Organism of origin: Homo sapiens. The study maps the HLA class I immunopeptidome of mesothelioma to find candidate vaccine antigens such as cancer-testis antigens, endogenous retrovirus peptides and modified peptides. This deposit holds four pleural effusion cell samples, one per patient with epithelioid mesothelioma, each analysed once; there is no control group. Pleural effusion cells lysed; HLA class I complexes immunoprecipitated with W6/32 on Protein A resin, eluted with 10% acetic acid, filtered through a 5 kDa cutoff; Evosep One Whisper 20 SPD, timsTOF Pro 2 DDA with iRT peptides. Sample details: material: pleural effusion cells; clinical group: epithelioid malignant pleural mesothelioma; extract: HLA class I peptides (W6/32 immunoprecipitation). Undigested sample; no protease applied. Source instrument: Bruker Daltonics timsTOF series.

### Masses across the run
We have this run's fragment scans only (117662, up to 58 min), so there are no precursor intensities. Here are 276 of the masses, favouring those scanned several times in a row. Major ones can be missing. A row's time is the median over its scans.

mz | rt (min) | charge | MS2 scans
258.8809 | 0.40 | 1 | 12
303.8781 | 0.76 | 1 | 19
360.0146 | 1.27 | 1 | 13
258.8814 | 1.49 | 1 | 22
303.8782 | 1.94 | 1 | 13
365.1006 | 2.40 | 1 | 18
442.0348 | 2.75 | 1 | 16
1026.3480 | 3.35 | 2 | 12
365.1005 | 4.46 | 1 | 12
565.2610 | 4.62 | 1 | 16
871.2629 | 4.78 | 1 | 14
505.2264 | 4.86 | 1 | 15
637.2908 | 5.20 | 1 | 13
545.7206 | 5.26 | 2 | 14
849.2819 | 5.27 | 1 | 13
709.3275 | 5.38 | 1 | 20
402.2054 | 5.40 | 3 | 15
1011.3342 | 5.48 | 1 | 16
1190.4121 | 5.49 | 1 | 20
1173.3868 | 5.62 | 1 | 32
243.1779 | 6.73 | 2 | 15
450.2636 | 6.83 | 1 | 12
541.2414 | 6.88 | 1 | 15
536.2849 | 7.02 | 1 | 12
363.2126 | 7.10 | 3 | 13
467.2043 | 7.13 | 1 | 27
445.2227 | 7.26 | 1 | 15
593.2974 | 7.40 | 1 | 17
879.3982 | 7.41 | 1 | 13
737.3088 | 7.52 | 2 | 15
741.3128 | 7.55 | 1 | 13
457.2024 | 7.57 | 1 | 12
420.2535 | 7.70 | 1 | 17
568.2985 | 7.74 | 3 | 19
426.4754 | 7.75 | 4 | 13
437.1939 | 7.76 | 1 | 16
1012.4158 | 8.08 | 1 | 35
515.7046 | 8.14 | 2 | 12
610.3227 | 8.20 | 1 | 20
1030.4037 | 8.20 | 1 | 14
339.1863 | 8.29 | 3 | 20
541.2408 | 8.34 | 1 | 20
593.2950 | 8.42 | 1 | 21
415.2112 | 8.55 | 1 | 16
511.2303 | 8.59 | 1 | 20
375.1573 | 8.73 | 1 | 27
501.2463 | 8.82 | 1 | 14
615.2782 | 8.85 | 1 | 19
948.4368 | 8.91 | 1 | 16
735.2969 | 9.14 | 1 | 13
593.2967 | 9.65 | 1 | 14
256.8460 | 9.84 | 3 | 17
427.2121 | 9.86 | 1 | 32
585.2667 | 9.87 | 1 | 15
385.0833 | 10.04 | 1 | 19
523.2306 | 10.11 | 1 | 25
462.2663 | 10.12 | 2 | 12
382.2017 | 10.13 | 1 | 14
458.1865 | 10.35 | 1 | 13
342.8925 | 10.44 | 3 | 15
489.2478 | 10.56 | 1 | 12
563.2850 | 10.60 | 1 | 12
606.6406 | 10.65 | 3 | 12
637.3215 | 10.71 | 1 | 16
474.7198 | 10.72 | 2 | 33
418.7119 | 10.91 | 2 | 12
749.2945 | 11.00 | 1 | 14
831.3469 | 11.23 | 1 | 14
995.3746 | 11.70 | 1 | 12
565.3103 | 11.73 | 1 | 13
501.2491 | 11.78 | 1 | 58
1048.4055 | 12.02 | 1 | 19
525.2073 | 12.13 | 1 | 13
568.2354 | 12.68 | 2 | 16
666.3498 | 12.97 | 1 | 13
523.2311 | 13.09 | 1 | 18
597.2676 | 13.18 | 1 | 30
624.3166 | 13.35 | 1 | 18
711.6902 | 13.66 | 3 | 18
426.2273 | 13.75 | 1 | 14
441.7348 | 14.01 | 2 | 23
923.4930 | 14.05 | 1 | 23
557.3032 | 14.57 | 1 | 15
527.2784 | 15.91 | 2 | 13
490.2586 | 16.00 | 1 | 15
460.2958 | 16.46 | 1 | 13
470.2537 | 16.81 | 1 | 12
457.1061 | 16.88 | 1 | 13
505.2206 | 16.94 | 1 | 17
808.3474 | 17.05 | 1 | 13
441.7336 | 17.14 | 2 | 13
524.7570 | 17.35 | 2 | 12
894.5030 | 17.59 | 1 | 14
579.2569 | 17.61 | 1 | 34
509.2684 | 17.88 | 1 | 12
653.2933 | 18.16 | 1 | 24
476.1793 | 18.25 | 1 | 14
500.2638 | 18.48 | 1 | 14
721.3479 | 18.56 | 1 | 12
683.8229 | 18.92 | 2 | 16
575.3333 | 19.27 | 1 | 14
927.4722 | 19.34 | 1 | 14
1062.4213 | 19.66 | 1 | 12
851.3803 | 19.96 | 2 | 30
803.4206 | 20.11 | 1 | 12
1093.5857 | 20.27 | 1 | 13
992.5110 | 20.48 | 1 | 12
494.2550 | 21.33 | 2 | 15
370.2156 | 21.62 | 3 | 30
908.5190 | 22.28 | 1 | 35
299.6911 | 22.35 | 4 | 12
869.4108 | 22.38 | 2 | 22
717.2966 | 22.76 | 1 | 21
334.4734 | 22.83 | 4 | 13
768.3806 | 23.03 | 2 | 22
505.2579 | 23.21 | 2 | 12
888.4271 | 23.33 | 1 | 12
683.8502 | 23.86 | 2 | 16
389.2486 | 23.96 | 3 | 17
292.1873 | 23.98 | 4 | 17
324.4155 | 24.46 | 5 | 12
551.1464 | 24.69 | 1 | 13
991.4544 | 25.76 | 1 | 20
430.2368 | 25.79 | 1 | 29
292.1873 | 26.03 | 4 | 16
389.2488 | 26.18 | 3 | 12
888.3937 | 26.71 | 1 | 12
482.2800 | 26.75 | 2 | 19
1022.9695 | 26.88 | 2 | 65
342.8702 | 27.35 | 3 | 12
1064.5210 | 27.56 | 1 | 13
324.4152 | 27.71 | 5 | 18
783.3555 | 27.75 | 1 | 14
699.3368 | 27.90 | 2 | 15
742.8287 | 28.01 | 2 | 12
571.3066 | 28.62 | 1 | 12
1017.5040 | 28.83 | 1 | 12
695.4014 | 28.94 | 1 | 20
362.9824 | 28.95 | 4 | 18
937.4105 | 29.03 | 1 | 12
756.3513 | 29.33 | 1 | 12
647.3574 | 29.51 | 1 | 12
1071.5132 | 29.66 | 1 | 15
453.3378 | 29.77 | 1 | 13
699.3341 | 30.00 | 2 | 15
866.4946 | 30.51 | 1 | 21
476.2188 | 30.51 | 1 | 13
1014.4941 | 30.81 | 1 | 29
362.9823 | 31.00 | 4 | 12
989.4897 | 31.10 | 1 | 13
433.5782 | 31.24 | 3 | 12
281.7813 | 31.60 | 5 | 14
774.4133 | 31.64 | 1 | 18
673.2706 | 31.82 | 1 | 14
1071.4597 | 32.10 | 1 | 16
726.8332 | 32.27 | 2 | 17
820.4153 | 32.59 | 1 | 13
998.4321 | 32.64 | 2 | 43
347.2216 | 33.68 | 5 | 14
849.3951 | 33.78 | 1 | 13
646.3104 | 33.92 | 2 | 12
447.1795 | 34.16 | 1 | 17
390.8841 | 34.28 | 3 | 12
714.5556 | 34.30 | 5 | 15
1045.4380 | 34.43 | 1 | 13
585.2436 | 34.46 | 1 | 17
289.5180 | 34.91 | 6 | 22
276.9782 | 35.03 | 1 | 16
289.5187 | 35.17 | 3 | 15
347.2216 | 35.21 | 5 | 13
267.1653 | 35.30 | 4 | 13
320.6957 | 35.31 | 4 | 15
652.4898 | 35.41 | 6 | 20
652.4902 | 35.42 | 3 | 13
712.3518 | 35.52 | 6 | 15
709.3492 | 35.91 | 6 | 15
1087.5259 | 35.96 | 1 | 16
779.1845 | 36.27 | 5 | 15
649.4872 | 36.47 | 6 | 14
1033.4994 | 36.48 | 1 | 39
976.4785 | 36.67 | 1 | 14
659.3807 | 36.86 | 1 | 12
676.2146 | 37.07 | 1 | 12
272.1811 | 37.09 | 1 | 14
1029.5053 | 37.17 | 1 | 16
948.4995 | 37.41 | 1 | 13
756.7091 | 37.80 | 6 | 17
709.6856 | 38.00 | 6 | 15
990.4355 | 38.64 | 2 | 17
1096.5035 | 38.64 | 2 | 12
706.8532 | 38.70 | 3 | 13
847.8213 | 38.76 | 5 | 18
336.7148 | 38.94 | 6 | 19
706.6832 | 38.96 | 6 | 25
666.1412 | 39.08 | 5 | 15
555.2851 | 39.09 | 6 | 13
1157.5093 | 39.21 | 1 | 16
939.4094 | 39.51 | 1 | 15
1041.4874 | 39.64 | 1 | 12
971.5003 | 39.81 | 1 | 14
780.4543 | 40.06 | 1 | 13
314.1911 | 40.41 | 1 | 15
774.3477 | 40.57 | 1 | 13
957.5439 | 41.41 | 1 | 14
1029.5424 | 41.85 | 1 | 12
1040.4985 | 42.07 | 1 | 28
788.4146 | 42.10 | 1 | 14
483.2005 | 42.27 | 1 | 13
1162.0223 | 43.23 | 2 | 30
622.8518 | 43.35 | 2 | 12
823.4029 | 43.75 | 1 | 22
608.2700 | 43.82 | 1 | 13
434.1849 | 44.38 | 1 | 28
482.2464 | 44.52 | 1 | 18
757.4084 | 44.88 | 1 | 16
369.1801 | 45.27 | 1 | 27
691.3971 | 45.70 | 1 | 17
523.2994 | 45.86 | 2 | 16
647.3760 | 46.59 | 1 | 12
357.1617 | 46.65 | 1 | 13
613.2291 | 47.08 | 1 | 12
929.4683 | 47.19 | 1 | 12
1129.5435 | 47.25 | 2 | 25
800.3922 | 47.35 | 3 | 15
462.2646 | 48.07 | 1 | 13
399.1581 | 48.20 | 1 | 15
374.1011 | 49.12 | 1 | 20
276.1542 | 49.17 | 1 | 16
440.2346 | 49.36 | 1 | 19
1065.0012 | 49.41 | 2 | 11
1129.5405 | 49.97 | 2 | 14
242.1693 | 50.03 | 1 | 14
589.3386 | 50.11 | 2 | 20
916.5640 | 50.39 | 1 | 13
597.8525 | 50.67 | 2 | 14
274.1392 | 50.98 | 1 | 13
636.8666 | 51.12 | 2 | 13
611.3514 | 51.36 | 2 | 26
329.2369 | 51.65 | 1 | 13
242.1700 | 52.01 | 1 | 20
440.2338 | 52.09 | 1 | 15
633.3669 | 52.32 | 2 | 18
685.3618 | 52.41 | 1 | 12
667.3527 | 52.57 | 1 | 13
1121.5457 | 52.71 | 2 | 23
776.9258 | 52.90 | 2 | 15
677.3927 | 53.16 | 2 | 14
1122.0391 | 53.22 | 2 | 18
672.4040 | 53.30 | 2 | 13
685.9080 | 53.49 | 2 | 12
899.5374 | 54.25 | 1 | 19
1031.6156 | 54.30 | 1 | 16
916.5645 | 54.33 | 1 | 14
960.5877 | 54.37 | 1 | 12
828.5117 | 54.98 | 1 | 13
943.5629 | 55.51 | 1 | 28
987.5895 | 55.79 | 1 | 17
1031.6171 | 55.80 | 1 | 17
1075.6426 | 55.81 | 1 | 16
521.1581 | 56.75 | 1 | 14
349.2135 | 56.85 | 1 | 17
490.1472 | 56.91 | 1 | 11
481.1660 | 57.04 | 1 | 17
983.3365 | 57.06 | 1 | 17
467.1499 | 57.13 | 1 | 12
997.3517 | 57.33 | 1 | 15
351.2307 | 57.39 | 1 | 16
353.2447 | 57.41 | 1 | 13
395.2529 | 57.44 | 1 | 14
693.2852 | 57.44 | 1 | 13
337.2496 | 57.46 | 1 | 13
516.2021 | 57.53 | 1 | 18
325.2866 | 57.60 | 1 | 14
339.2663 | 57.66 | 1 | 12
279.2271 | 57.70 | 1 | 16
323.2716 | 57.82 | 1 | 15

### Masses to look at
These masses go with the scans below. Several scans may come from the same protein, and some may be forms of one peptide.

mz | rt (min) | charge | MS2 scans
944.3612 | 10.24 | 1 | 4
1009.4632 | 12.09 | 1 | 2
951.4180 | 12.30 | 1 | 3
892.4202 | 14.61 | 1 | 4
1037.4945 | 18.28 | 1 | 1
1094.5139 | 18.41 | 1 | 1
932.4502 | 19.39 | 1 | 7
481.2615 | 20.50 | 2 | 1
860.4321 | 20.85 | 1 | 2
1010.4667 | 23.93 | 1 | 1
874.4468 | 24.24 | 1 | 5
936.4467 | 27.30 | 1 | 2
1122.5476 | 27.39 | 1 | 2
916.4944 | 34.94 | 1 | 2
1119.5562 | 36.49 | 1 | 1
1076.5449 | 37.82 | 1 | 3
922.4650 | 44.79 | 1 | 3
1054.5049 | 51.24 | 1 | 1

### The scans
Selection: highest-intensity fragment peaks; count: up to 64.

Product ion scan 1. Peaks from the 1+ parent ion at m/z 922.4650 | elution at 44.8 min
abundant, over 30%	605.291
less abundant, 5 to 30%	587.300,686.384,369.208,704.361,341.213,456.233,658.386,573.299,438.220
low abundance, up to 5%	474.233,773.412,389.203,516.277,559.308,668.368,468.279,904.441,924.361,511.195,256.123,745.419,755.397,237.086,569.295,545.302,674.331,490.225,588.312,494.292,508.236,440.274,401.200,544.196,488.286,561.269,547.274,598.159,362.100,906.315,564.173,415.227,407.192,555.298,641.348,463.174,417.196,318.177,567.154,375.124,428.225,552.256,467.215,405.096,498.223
Best match: FAVPTGISM (prob. 99%)
From: Mucin-16 (MUC16, Q8WXI7)
Identified fragments: 605.291 (y(6)), 686.384 (b(7)), 369.208 (int(AVPT)), 704.361 (y(7)), 658.386 (a(7)), 573.299 (b(6)), 773.412 (b(8)), 516.277 (b(5)), 668.368 (b(7)-H2O), 904.441 (precursor-H2O), 256.123 (int(PTG)), 745.419 (a(8)), 755.397 (b(8)-H2O), 237.086 (y(2)), 545.302 (a(6)), 490.225 (y(5)-H2O), 508.236 (y(5)), 488.286 (a(5)), 415.227 (b(4)), 407.192 (y(4)), 555.298 (b(6)-H2O), 318.177 (b(3))

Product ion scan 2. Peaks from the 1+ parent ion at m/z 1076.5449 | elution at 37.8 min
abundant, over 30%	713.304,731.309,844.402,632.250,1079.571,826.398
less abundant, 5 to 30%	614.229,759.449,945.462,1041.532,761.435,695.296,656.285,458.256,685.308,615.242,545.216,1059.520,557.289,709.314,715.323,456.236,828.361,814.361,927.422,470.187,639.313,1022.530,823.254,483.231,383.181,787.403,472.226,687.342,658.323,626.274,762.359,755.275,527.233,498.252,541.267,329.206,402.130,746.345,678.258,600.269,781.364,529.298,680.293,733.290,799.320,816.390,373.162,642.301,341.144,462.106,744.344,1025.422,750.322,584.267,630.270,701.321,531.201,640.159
Best match: GEETAGSVLTL (prob. 99%)
From: Mucin-16 (MUC16, Q8WXI7)
Identified fragments: 713.304 (b(8)-H2O), 731.309 (b(8)), 844.402 (b(9)), 632.250 (b(7)), 826.398 (b(9)-H2O), 614.229 (b(7)-H2O), 761.435 (y(8)), 615.242 (b(7)-H2O 13C), 545.216 (b(6)), 1059.520 (precursor-NH3), 470.187 (b(5)-H2O)

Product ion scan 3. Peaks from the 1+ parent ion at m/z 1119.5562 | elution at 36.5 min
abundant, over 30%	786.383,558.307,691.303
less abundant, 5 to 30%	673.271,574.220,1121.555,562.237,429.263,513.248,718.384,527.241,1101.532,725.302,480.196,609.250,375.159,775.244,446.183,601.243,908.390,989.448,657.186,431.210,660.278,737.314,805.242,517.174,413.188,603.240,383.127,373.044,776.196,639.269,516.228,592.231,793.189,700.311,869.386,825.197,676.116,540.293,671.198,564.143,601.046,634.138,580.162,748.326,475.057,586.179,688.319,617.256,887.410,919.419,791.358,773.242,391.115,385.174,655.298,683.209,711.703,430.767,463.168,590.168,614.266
Best match: METTVEPVTL (prob. 90%)
From: Mucin-16 (MUC16, Q8WXI7)
Identified fragments: 558.307 (y(5)), 691.303 (b(6)), 673.271 (b(6)-H2O), 562.237 (b(5)), 429.263 (y(4)), 1101.532 (precursor-H2O), 431.210 (int(ETTV)), 869.386 (b(8)-H2O), 540.293 (y(5)-H2O), 887.410 (b(8)), 463.168 (b(4))

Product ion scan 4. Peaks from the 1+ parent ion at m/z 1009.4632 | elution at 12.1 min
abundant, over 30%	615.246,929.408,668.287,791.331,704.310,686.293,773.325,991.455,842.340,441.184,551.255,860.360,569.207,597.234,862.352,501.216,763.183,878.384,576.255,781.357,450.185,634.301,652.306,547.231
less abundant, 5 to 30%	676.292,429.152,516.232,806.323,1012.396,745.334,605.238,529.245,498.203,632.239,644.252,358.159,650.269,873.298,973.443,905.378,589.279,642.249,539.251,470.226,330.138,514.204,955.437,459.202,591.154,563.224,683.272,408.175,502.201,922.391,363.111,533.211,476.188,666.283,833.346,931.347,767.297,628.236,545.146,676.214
Best match: VEETSSASSL (prob. 99%)
From: Mucin-16 (MUC16, Q8WXI7)
Identified fragments: 615.246 (b(6)-H2O), 791.331 (b(8)), 704.310 (b(7)), 686.293 (b(7)-H2O), 773.325 (b(8)-H2O), 991.455 (precursor-H2O), 551.255 (y(6)), 860.360 (b(9)-H2O), 878.384 (b(9)), 781.357 (y(8)), 634.301 (y(7)-H2O), 652.306 (y(7)), 358.159 (b(3)), 459.202 (b(4))

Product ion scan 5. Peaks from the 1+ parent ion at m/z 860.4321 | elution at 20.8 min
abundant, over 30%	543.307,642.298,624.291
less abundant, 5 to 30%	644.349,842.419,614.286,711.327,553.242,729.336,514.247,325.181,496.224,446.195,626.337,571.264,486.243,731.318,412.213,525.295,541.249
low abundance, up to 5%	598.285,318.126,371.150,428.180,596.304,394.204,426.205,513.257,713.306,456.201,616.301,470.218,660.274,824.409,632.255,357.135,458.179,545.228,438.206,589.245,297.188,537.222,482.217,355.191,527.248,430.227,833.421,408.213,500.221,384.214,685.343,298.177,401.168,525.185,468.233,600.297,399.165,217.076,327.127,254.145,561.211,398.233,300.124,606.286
Best match: SETPVGASI (prob. 99%)
From: Mucin-16 (MUC16, Q8WXI7)
Identified fragments: 543.307 (y(6)), 642.298 (b(7)), 624.291 (b(7)-H2O), 644.349 (y(7)), 842.419 (precursor-H2O), 711.327 (b(8)-H2O), 553.242 (b(6)-H2O), 729.336 (b(8)), 514.247 (b(5)), 325.181 (int(PVGA)), 496.224 (b(5)-H2O), 626.337 (y(7)-H2O), 571.264 (b(6)), 486.243 (a(5)), 412.213 (int(PVGAS)), 525.295 (y(6)-H2O), 318.126 (b(3)), 355.191 (int(TPVG)), 298.177 (int(TPV)), 217.076 (b(2)), 254.145 (int(PVG))

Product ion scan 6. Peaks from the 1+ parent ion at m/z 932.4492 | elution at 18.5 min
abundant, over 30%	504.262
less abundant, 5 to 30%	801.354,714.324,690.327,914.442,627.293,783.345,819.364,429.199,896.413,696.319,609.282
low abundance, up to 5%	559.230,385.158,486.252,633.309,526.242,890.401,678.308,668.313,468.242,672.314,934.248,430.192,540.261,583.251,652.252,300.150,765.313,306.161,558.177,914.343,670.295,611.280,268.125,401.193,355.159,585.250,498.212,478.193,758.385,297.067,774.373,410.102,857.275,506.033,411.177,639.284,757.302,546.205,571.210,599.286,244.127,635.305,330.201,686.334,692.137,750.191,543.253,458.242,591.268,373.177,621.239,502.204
Best match: IEGEPTSSL (prob. 99%)
From: Mucin-16 (MUC16, Q8WXI7)
Identified fragments: 504.262 (y(5)), 801.354 (b(8)), 714.324 (b(7)), 690.327 (y(7)), 914.442 (precursor-H2O), 627.293 (b(6)), 783.345 (b(8)-H2O), 819.364 (y(8)), 429.199 (b(4)), 696.319 (b(7)-H2O), 609.282 (b(6)-H2O), 486.252 (y(5)-H2O), 633.309 (y(6)), 526.242 (b(5)), 672.314 (y(7)-H2O), 300.150 (b(3)), 306.161 (y(3)), 401.193 (a(4)), 411.177 (b(4)-H2O), 686.334 (a(7))

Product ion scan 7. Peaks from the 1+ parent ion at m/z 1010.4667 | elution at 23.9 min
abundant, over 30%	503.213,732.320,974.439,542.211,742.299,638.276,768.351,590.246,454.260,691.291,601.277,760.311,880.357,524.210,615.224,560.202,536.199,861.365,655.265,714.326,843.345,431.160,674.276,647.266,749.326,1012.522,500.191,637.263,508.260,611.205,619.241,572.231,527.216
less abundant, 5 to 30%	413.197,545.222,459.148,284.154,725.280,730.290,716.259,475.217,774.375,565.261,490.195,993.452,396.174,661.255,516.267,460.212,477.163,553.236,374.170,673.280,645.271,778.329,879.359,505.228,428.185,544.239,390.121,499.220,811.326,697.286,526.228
Best match: IEMESTSTL (prob. 99%)
From: Mucin-16 (MUC16, Q8WXI7)
Identified fragments: 503.213 (b(4)), 768.351 (y(7)), 590.246 (b(5)), 691.291 (b(6)), 760.311 (b(7)-H2O), 861.365 (b(8)-H2O), 508.260 (y(5)), 572.231 (b(5)-H2O), 475.217 (a(4)), 993.452 (precursor-NH3), 477.163 (int(EMES)), 374.170 (b(3)), 673.280 (b(6)-H2O), 778.329 (b(7)), 879.359 (b(8))

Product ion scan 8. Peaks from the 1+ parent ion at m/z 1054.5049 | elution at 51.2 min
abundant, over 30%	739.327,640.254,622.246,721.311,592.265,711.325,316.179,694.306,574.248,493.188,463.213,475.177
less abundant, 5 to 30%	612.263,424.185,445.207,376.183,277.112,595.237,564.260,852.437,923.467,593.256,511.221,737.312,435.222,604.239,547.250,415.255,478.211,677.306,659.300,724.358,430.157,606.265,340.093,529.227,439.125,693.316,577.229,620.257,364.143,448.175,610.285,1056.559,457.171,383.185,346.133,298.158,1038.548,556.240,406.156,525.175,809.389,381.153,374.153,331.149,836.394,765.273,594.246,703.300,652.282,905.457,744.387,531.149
Best match: FEFSEVPSL (prob. 99%)
From: Mucin-16 (MUC16, Q8WXI7)
Identified fragments: 739.327 (b(6)), 640.254 (b(5)), 622.246 (b(5)-H2O), 721.311 (b(6)-H2O), 711.325 (a(6)), 316.179 (y(3)), 493.188 (int(EFSE)), 463.213 (int(FSEV)), 612.263 (a(5)), 424.185 (b(3)), 277.112 (b(2)), 511.221 (b(4)), 415.255 (y(4)), 364.143 (int(EFS)), 346.133 (int(EFS-H2O)), 836.394 (b(7))

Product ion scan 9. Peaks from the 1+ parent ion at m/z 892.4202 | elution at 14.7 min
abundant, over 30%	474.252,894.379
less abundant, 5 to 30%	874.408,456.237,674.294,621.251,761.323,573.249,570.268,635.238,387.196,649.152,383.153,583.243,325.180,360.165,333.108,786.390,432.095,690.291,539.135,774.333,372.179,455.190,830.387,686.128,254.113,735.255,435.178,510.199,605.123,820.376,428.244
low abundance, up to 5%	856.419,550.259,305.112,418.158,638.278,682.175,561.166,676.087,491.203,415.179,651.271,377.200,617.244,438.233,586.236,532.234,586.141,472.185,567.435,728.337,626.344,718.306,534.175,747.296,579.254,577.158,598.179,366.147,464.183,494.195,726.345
Best match: TSTEPGTSL (prob. 99%)
From: Mucin-16 (MUC16, Q8WXI7)
Identified fragments: 474.252 (y(5)), 874.408 (precursor-H2O), 456.237 (y(5)-H2O), 674.294 (b(7)), 761.323 (b(8)), 573.249 (b(6)), 415.179 (int(STEP)), 377.200 (y(4))

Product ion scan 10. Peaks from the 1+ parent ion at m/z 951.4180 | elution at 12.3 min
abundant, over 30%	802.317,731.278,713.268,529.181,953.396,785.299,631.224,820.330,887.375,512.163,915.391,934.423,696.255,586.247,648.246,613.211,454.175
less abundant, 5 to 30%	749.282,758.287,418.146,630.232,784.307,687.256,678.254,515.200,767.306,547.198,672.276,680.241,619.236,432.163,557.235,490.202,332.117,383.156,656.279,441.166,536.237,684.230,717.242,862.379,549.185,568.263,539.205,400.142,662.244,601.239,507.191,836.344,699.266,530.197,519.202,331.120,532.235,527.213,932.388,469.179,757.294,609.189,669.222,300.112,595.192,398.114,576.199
Best match: SENSETTAL (prob. 99%)
From: Mucin-16 (MUC16, Q8WXI7)
Identified fragments: 802.317 (b(8)-H2O), 731.278 (b(7)-H2O), 529.181 (b(5)-H2O), 631.224 (b(6)-NH3), 820.330 (b(8)), 934.423 (precursor-NH3), 648.246 (b(6)), 749.282 (b(7)), 418.146 (b(4)), 630.232 (b(6)-H2O), 547.198 (b(5)), 432.163 (int(NSET)), 400.142 (b(4)-H2O), 519.202 (a(5)), 331.120 (b(3))

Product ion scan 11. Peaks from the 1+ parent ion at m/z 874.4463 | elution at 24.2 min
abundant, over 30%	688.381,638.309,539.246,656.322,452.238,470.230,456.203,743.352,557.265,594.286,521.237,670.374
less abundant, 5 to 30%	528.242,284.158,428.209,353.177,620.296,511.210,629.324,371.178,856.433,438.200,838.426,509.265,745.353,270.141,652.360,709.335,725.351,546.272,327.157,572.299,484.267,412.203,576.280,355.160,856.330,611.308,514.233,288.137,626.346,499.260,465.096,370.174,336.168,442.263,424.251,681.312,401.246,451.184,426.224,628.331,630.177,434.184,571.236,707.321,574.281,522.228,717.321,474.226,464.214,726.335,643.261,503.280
Best match: GEPATTVSL (prob. 99%)
From: Mucin-16 (MUC16, Q8WXI7)
Identified fragments: 688.381 (y(7)), 638.309 (b(7)-H2O), 539.246 (b(6)-H2O), 656.322 (b(7)), 456.203 (b(5)), 743.352 (b(8)), 557.265 (b(6)), 670.374 (y(7)-H2O), 428.209 (a(5)), 856.433 (precursor-H2O), 438.200 (b(5)-H2O), 270.141 (int(PAT)), 725.351 (b(8)-H2O), 355.160 (b(4)), 401.246 (y(4)-H2O), 628.331 (a(7))

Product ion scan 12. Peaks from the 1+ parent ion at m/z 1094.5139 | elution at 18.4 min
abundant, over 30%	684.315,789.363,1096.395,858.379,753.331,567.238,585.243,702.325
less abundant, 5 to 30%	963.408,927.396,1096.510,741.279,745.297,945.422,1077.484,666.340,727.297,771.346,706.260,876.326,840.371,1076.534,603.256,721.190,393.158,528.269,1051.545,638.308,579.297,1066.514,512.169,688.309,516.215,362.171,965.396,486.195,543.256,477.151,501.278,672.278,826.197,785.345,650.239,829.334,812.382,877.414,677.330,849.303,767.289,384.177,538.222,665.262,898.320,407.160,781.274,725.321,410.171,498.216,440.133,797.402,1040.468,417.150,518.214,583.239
Best match: VEEASSVSSSL (prob. 95%)
From: Mucin-16 (MUC16, Q8WXI7)
Identified fragments: 684.315 (b(7)-H2O), 789.363 (b(8)), 858.379 (b(9)-H2O), 585.243 (b(6)-H2O), 702.325 (b(7)), 963.408 (b(10)), 945.422 (b(10)-H2O), 1077.484 (precursor-NH3), 666.340 (y(7)), 771.346 (b(8)-H2O), 1076.534 (precursor-H2O), 603.256 (b(6)), 579.297 (y(6)), 516.215 (b(5)), 498.216 (b(5)-H2O)

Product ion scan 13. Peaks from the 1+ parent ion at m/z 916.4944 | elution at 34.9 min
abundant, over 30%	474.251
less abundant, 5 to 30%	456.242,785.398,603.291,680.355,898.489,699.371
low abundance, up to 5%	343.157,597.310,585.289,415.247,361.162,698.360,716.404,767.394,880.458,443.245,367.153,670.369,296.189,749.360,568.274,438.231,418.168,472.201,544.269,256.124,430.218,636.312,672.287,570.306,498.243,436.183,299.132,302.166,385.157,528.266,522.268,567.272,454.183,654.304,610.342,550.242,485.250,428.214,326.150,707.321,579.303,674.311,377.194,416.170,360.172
Best match: ISLEPGTSL (prob. 99%)
From: Mucin-16 (MUC16, Q8WXI7)
Identified fragments: 474.251 (y(5)), 456.242 (y(5)-H2O), 785.398 (b(8)), 603.291 (y(6)), 680.355 (b(7)-H2O), 898.489 (precursor-H2O), 343.157 (int(PGTS)), 597.310 (b(6)), 585.289 (y(6)-H2O), 415.247 (a(4)), 698.360 (b(7)), 767.394 (b(8)-H2O), 443.245 (b(4)), 670.369 (a(7)), 256.124 (int(PGT)), 302.166 (y(3)-H2O), 579.303 (b(6)-H2O), 377.194 (y(4))

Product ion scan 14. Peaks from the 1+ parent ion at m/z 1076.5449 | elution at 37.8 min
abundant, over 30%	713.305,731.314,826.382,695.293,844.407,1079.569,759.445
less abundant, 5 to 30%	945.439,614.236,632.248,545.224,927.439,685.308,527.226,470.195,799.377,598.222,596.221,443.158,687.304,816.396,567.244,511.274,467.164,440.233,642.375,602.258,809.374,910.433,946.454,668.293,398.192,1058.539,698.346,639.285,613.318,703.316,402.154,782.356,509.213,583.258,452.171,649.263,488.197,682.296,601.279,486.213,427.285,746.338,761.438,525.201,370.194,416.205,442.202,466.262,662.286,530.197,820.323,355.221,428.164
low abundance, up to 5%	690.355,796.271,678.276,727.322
The same precursor as scan 2 and at about the same time. The peaks in common include that scan's b(6), b(7), b(8), b(9) and y(8).
Best match: GEETAGSVLTL (prob. 99%)
From: Mucin-16 (MUC16, Q8WXI7)
Identified fragments: 713.305 (b(8)-H2O), 731.314 (b(8)), 826.382 (b(9)-H2O), 844.407 (b(9)), 945.439 (b(10)), 614.236 (b(7)-H2O), 632.248 (b(7)), 545.224 (b(6)), 927.439 (b(10)-H2O), 527.226 (b(6)-H2O), 470.195 (b(5)-H2O), 816.396 (a(9)), 642.375 (y(7)-H2O), 946.454 (b(10) 13C), 1058.539 (precursor-H2O), 703.316 (a(8)), 488.197 (b(5)), 427.285 (y(4)-H2O), 761.438 (y(8))

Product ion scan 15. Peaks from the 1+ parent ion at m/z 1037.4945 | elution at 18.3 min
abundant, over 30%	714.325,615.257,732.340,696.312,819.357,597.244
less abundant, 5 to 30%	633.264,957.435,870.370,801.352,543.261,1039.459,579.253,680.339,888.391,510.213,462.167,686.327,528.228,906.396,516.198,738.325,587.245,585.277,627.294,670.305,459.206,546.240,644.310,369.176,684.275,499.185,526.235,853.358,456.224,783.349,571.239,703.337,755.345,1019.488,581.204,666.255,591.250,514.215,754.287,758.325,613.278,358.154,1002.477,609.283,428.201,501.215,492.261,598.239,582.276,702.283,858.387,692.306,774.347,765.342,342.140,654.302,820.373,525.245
Best match: VEETSSVSSL (prob. 99%)
From: Mucin-16 (MUC16, Q8WXI7)
Identified fragments: 714.325 (b(7)-H2O), 615.257 (b(6)-H2O), 732.340 (b(7)), 819.357 (b(8)), 633.264 (b(6)), 801.352 (b(8)-H2O), 680.339 (y(7)), 888.391 (b(9)-H2O), 528.228 (b(5)-H2O), 906.396 (b(9)), 459.206 (b(4)), 546.240 (b(5)), 1019.488 (precursor-H2O), 358.154 (b(3)), 492.261 (y(5)), 820.373 (b(8) 13C)

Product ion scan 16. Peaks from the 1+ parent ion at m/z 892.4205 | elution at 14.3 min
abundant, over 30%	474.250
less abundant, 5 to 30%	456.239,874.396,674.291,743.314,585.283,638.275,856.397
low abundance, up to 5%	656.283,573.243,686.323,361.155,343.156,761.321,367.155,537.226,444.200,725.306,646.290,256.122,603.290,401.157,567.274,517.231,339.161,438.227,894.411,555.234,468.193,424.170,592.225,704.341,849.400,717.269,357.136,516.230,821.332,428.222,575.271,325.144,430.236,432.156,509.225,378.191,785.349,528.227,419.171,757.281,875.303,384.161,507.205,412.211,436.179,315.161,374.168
Same precursor as scan 9 and at about the same time. The peaks in common include that scan's b(6), b(7), b(8) and y(5).
Best match: TSTEPGTSL (prob. 99%)
From: Mucin-16 (MUC16, Q8WXI7)
Identified fragments: 474.250 (y(5)), 456.239 (y(5)-H2O), 874.396 (precursor-H2O), 674.291 (b(7)), 743.314 (b(8)-H2O), 585.283 (y(6)-H2O), 656.283 (b(7)-H2O), 573.243 (b(6)), 686.323 (y(7)-H2O), 343.156 (int(PGTS)), 761.321 (b(8)), 646.290 (a(7)), 256.122 (int(PGT)), 603.290 (y(6)), 401.157 (b(4)-H2O), 555.234 (b(6)-H2O), 704.341 (y(7)), 419.171 (b(4))

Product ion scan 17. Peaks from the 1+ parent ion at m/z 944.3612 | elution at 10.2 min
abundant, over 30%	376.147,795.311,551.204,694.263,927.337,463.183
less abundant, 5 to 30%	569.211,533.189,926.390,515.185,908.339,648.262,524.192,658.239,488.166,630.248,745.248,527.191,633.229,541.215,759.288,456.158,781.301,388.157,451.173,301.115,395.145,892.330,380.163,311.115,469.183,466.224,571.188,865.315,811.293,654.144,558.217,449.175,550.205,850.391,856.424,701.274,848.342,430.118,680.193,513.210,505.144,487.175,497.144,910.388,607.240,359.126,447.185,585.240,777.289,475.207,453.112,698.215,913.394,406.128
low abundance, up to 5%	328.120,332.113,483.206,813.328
Best match: YSSGSSPEM (prob. 99%)
From: Mucin-16 (MUC16, Q8WXI7)
Identified fragments: 376.147 (y(3)), 795.311 (b(8)), 551.204 (b(6)-H2O), 694.263 (y(7)), 927.337 (precursor-NH3), 463.183 (y(4)), 569.211 (b(6)), 648.262 (b(7)-H2O), 541.215 (a(6)), 781.301 (y(8)), 395.145 (b(4)), 550.205 (y(5)), 607.240 (y(6)), 777.289 (b(8)-H2O)

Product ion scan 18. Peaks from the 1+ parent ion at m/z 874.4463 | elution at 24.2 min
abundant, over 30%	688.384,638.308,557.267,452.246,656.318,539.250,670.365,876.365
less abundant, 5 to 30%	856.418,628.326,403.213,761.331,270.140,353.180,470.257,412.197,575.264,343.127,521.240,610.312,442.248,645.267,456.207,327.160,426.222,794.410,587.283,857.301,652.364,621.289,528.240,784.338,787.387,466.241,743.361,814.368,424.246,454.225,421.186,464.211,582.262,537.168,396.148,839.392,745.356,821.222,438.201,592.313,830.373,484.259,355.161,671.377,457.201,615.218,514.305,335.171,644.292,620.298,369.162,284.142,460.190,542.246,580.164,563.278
The same precursor as scan 11 and at about the same time. Recurring here: that scan's b(4), b(5), b(6), b(7), b(8) and y(7).
Best match: GEPATTVSL (prob. 99%)
From: Mucin-16 (MUC16, Q8WXI7)
Identified fragments: 688.384 (y(7)), 638.308 (b(7)-H2O), 557.267 (b(6)), 656.318 (b(7)), 539.250 (b(6)-H2O), 670.365 (y(7)-H2O), 856.418 (precursor-H2O), 628.326 (a(7)), 270.140 (int(PAT)), 470.257 (int(PATTV)), 456.207 (b(5)), 327.160 (a(4)), 743.361 (b(8)), 438.201 (b(5)-H2O), 355.161 (b(4)), 671.377 (y(7)-H2O 13C)

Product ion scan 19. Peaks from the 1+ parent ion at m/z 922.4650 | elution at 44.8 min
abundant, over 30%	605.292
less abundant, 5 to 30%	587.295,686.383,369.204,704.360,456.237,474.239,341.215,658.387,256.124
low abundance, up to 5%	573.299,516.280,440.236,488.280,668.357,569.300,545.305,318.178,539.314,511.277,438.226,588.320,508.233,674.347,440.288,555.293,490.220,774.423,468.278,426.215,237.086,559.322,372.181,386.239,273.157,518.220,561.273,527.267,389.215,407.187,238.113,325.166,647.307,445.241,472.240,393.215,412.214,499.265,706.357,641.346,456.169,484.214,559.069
The same precursor as scan 1 and at about the same time. Shared peaks include that scan's b(5), b(6), b(7), y(2), y(4), y(5), y(6) and y(7).
Best match: FAVPTGISM (prob. 99%)
From: Mucin-16 (MUC16, Q8WXI7)
Identified fragments: 605.292 (y(6)), 686.383 (b(7)), 704.360 (y(7)), 456.237 (int(PTGIS)), 658.387 (a(7)), 256.124 (int(PTG)), 573.299 (b(6)), 516.280 (b(5)), 488.280 (a(5)), 545.305 (a(6)), 318.178 (b(3)), 508.233 (y(5)), 555.293 (b(6)-H2O), 490.220 (y(5)-H2O), 237.086 (y(2)), 407.187 (y(4)), 238.113 (int(PTG-H2O))

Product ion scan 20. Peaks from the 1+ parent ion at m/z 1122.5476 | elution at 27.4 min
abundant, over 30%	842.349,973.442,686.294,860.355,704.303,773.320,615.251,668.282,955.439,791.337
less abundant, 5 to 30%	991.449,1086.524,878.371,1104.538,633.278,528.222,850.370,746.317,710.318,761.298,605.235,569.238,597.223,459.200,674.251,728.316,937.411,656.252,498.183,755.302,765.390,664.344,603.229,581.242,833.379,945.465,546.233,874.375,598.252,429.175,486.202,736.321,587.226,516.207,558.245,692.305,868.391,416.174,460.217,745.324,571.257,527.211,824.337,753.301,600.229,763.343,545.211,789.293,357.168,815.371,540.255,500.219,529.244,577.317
Compared with scan 4, this peptide measures about 113.08 Da heavier. Recurring here: scan 4's b(4), b(7), b(8) and b(9). Shifted by that mass: that scan's y(6) to 664.344 (y(7) here), y(7) to 765.390 (y(8) here).
Best match: VEETSSASSLL (prob. 99%)
From: Mucin-16 (MUC16, Q8WXI7)
Identified fragments: 973.442 (b(10)-H2O), 686.294 (b(7)-H2O), 860.355 (b(9)-H2O), 704.303 (b(7)), 773.320 (b(8)-H2O), 615.251 (b(6)-H2O), 791.337 (b(8)), 991.449 (b(10)), 878.371 (b(9)), 1104.538 (precursor-H2O), 633.278 (b(6)), 528.222 (b(5)-H2O), 850.370 (a(9)), 459.200 (b(4)), 765.390 (y(8)), 664.344 (y(7)), 546.233 (b(5)), 763.343 (a(8)), 577.317 (y(6))

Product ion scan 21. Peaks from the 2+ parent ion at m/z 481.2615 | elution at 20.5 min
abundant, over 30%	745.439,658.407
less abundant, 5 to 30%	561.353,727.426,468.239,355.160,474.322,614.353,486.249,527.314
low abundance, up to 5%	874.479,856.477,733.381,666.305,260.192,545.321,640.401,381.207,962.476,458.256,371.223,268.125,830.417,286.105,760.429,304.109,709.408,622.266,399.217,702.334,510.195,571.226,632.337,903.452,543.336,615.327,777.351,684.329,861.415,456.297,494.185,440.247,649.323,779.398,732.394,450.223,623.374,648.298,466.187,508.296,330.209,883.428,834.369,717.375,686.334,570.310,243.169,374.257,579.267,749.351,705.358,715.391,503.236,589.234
Best match: SESPSTIKL (prob. 99%)
From: Mucin-16 (MUC16, Q8WXI7)
Identified fragments: 745.439 (y(7)), 658.407 (y(6)), 561.353 (y(5)), 727.426 (y(7)-H2O), 474.322 (y(4)), 527.314 (int(PSTIK)), 874.479 (y(8)), 856.477 (y(8)-H2O), 260.192 (y(2)), 640.401 (y(6)-H2O), 830.417 (b(8)), 286.105 (b(3)-H2O), 304.109 (b(3)), 399.217 (int(PSTI)), 702.334 (b(7)), 571.226 (b(6)-H2O), 543.336 (y(5)-H2O), 243.169 (y(2)-NH3), 589.234 (b(6))

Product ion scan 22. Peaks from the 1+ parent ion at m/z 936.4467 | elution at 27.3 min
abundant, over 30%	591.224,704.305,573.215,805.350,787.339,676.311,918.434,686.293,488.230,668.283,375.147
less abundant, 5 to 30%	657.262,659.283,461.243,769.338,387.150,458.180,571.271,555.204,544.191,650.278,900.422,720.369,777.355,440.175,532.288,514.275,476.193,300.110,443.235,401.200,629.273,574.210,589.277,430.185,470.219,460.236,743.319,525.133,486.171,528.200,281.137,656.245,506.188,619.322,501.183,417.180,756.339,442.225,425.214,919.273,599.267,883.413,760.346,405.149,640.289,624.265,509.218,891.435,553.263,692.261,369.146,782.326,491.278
Best match: SETSADLTL (prob. 99%)
From: Mucin-16 (MUC16, Q8WXI7)
Identified fragments: 591.224 (b(6)), 704.305 (b(7)), 573.215 (b(6)-H2O), 805.350 (b(8)), 787.339 (b(8)-H2O), 676.311 (a(7)), 918.434 (precursor-H2O), 686.293 (b(7)-H2O), 375.147 (int(TSAD)), 461.243 (y(4)), 387.150 (b(4)-H2O), 458.180 (b(5)-H2O), 720.369 (y(7)), 777.355 (a(8)), 532.288 (y(5)), 514.275 (y(5)-H2O), 476.193 (b(5)), 443.235 (y(4)-H2O), 401.200 (int(ADLT)), 574.210 (b(6)-H2O 13C), 619.322 (y(6)), 405.149 (b(4))

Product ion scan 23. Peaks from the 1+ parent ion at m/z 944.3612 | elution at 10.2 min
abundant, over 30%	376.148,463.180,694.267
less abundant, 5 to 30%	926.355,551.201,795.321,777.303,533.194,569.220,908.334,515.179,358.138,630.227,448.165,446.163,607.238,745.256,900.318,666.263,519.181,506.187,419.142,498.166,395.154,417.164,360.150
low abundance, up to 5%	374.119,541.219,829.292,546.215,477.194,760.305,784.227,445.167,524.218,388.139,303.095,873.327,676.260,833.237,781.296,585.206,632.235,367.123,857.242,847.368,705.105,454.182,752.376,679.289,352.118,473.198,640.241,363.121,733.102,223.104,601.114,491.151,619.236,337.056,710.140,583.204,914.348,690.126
The same precursor as scan 17 and at about the same time. Recurring here: scan 17's b(4), b(6), b(8), y(3), y(4), y(6), y(7) and y(8).
Best match: YSSGSSPEM (prob. 99%)
From: Mucin-16 (MUC16, Q8WXI7)
Identified fragments: 376.148 (y(3)), 463.180 (y(4)), 694.267 (y(7)), 926.355 (precursor-H2O), 551.201 (b(6)-H2O), 795.321 (b(8)), 777.303 (b(8)-H2O), 569.220 (b(6)), 358.138 (y(3)-H2O), 607.238 (y(6)), 666.263 (b(7)), 395.154 (b(4)), 541.219 (a(6)), 445.167 (y(4)-H2O), 676.260 (y(7)-H2O), 781.296 (y(8)), 223.104 (a(2))

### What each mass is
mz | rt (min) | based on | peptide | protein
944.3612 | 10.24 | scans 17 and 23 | YSSGSSPEM | MUC16
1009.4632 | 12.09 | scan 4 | VEETSSASSL | MUC16
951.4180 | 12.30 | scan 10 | SENSETTAL | MUC16
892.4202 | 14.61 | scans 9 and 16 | TSTEPGTSL | MUC16
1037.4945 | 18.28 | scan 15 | VEETSSVSSL | MUC16
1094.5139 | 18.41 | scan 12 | VEEASSVSSSL | MUC16
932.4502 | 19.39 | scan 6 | IEGEPTSSL | MUC16
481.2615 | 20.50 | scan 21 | SESPSTIKL | MUC16
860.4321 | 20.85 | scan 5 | SETPVGASI | MUC16
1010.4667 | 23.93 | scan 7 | IEMESTSTL | MUC16
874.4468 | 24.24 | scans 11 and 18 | GEPATTVSL | MUC16
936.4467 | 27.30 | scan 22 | SETSADLTL | MUC16
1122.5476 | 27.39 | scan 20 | VEETSSASSLL | MUC16
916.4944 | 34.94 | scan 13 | ISLEPGTSL | MUC16
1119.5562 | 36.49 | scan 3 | METTVEPVTL | MUC16
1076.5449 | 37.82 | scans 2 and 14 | GEETAGSVLTL | MUC16
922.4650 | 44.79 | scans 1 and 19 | FAVPTGISM | MUC16
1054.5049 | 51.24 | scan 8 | FEFSEVPSL | MUC16

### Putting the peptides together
- Scans 1, 2, 3, 4, 5, 6, 7, 8, 9, 10, 11, 12, 13, 14, 15, 16, 17, 18, 19, 20, 21, 22 and 23: 18 peptides of Mucin-16 (MUC16, Q8WXI7). These scans cover residues 603-611, 634-642, 799-809, 1259-1267, 1299-1307, 2132-2140, 2765-2773, 2892-2900, 3238-3247, 4209-4217, 4591-4599, 5329-5338, 8260-8270, 8555-8565, 8992-9000, 10064-10072 and 10816-10824 of its 14507 residues.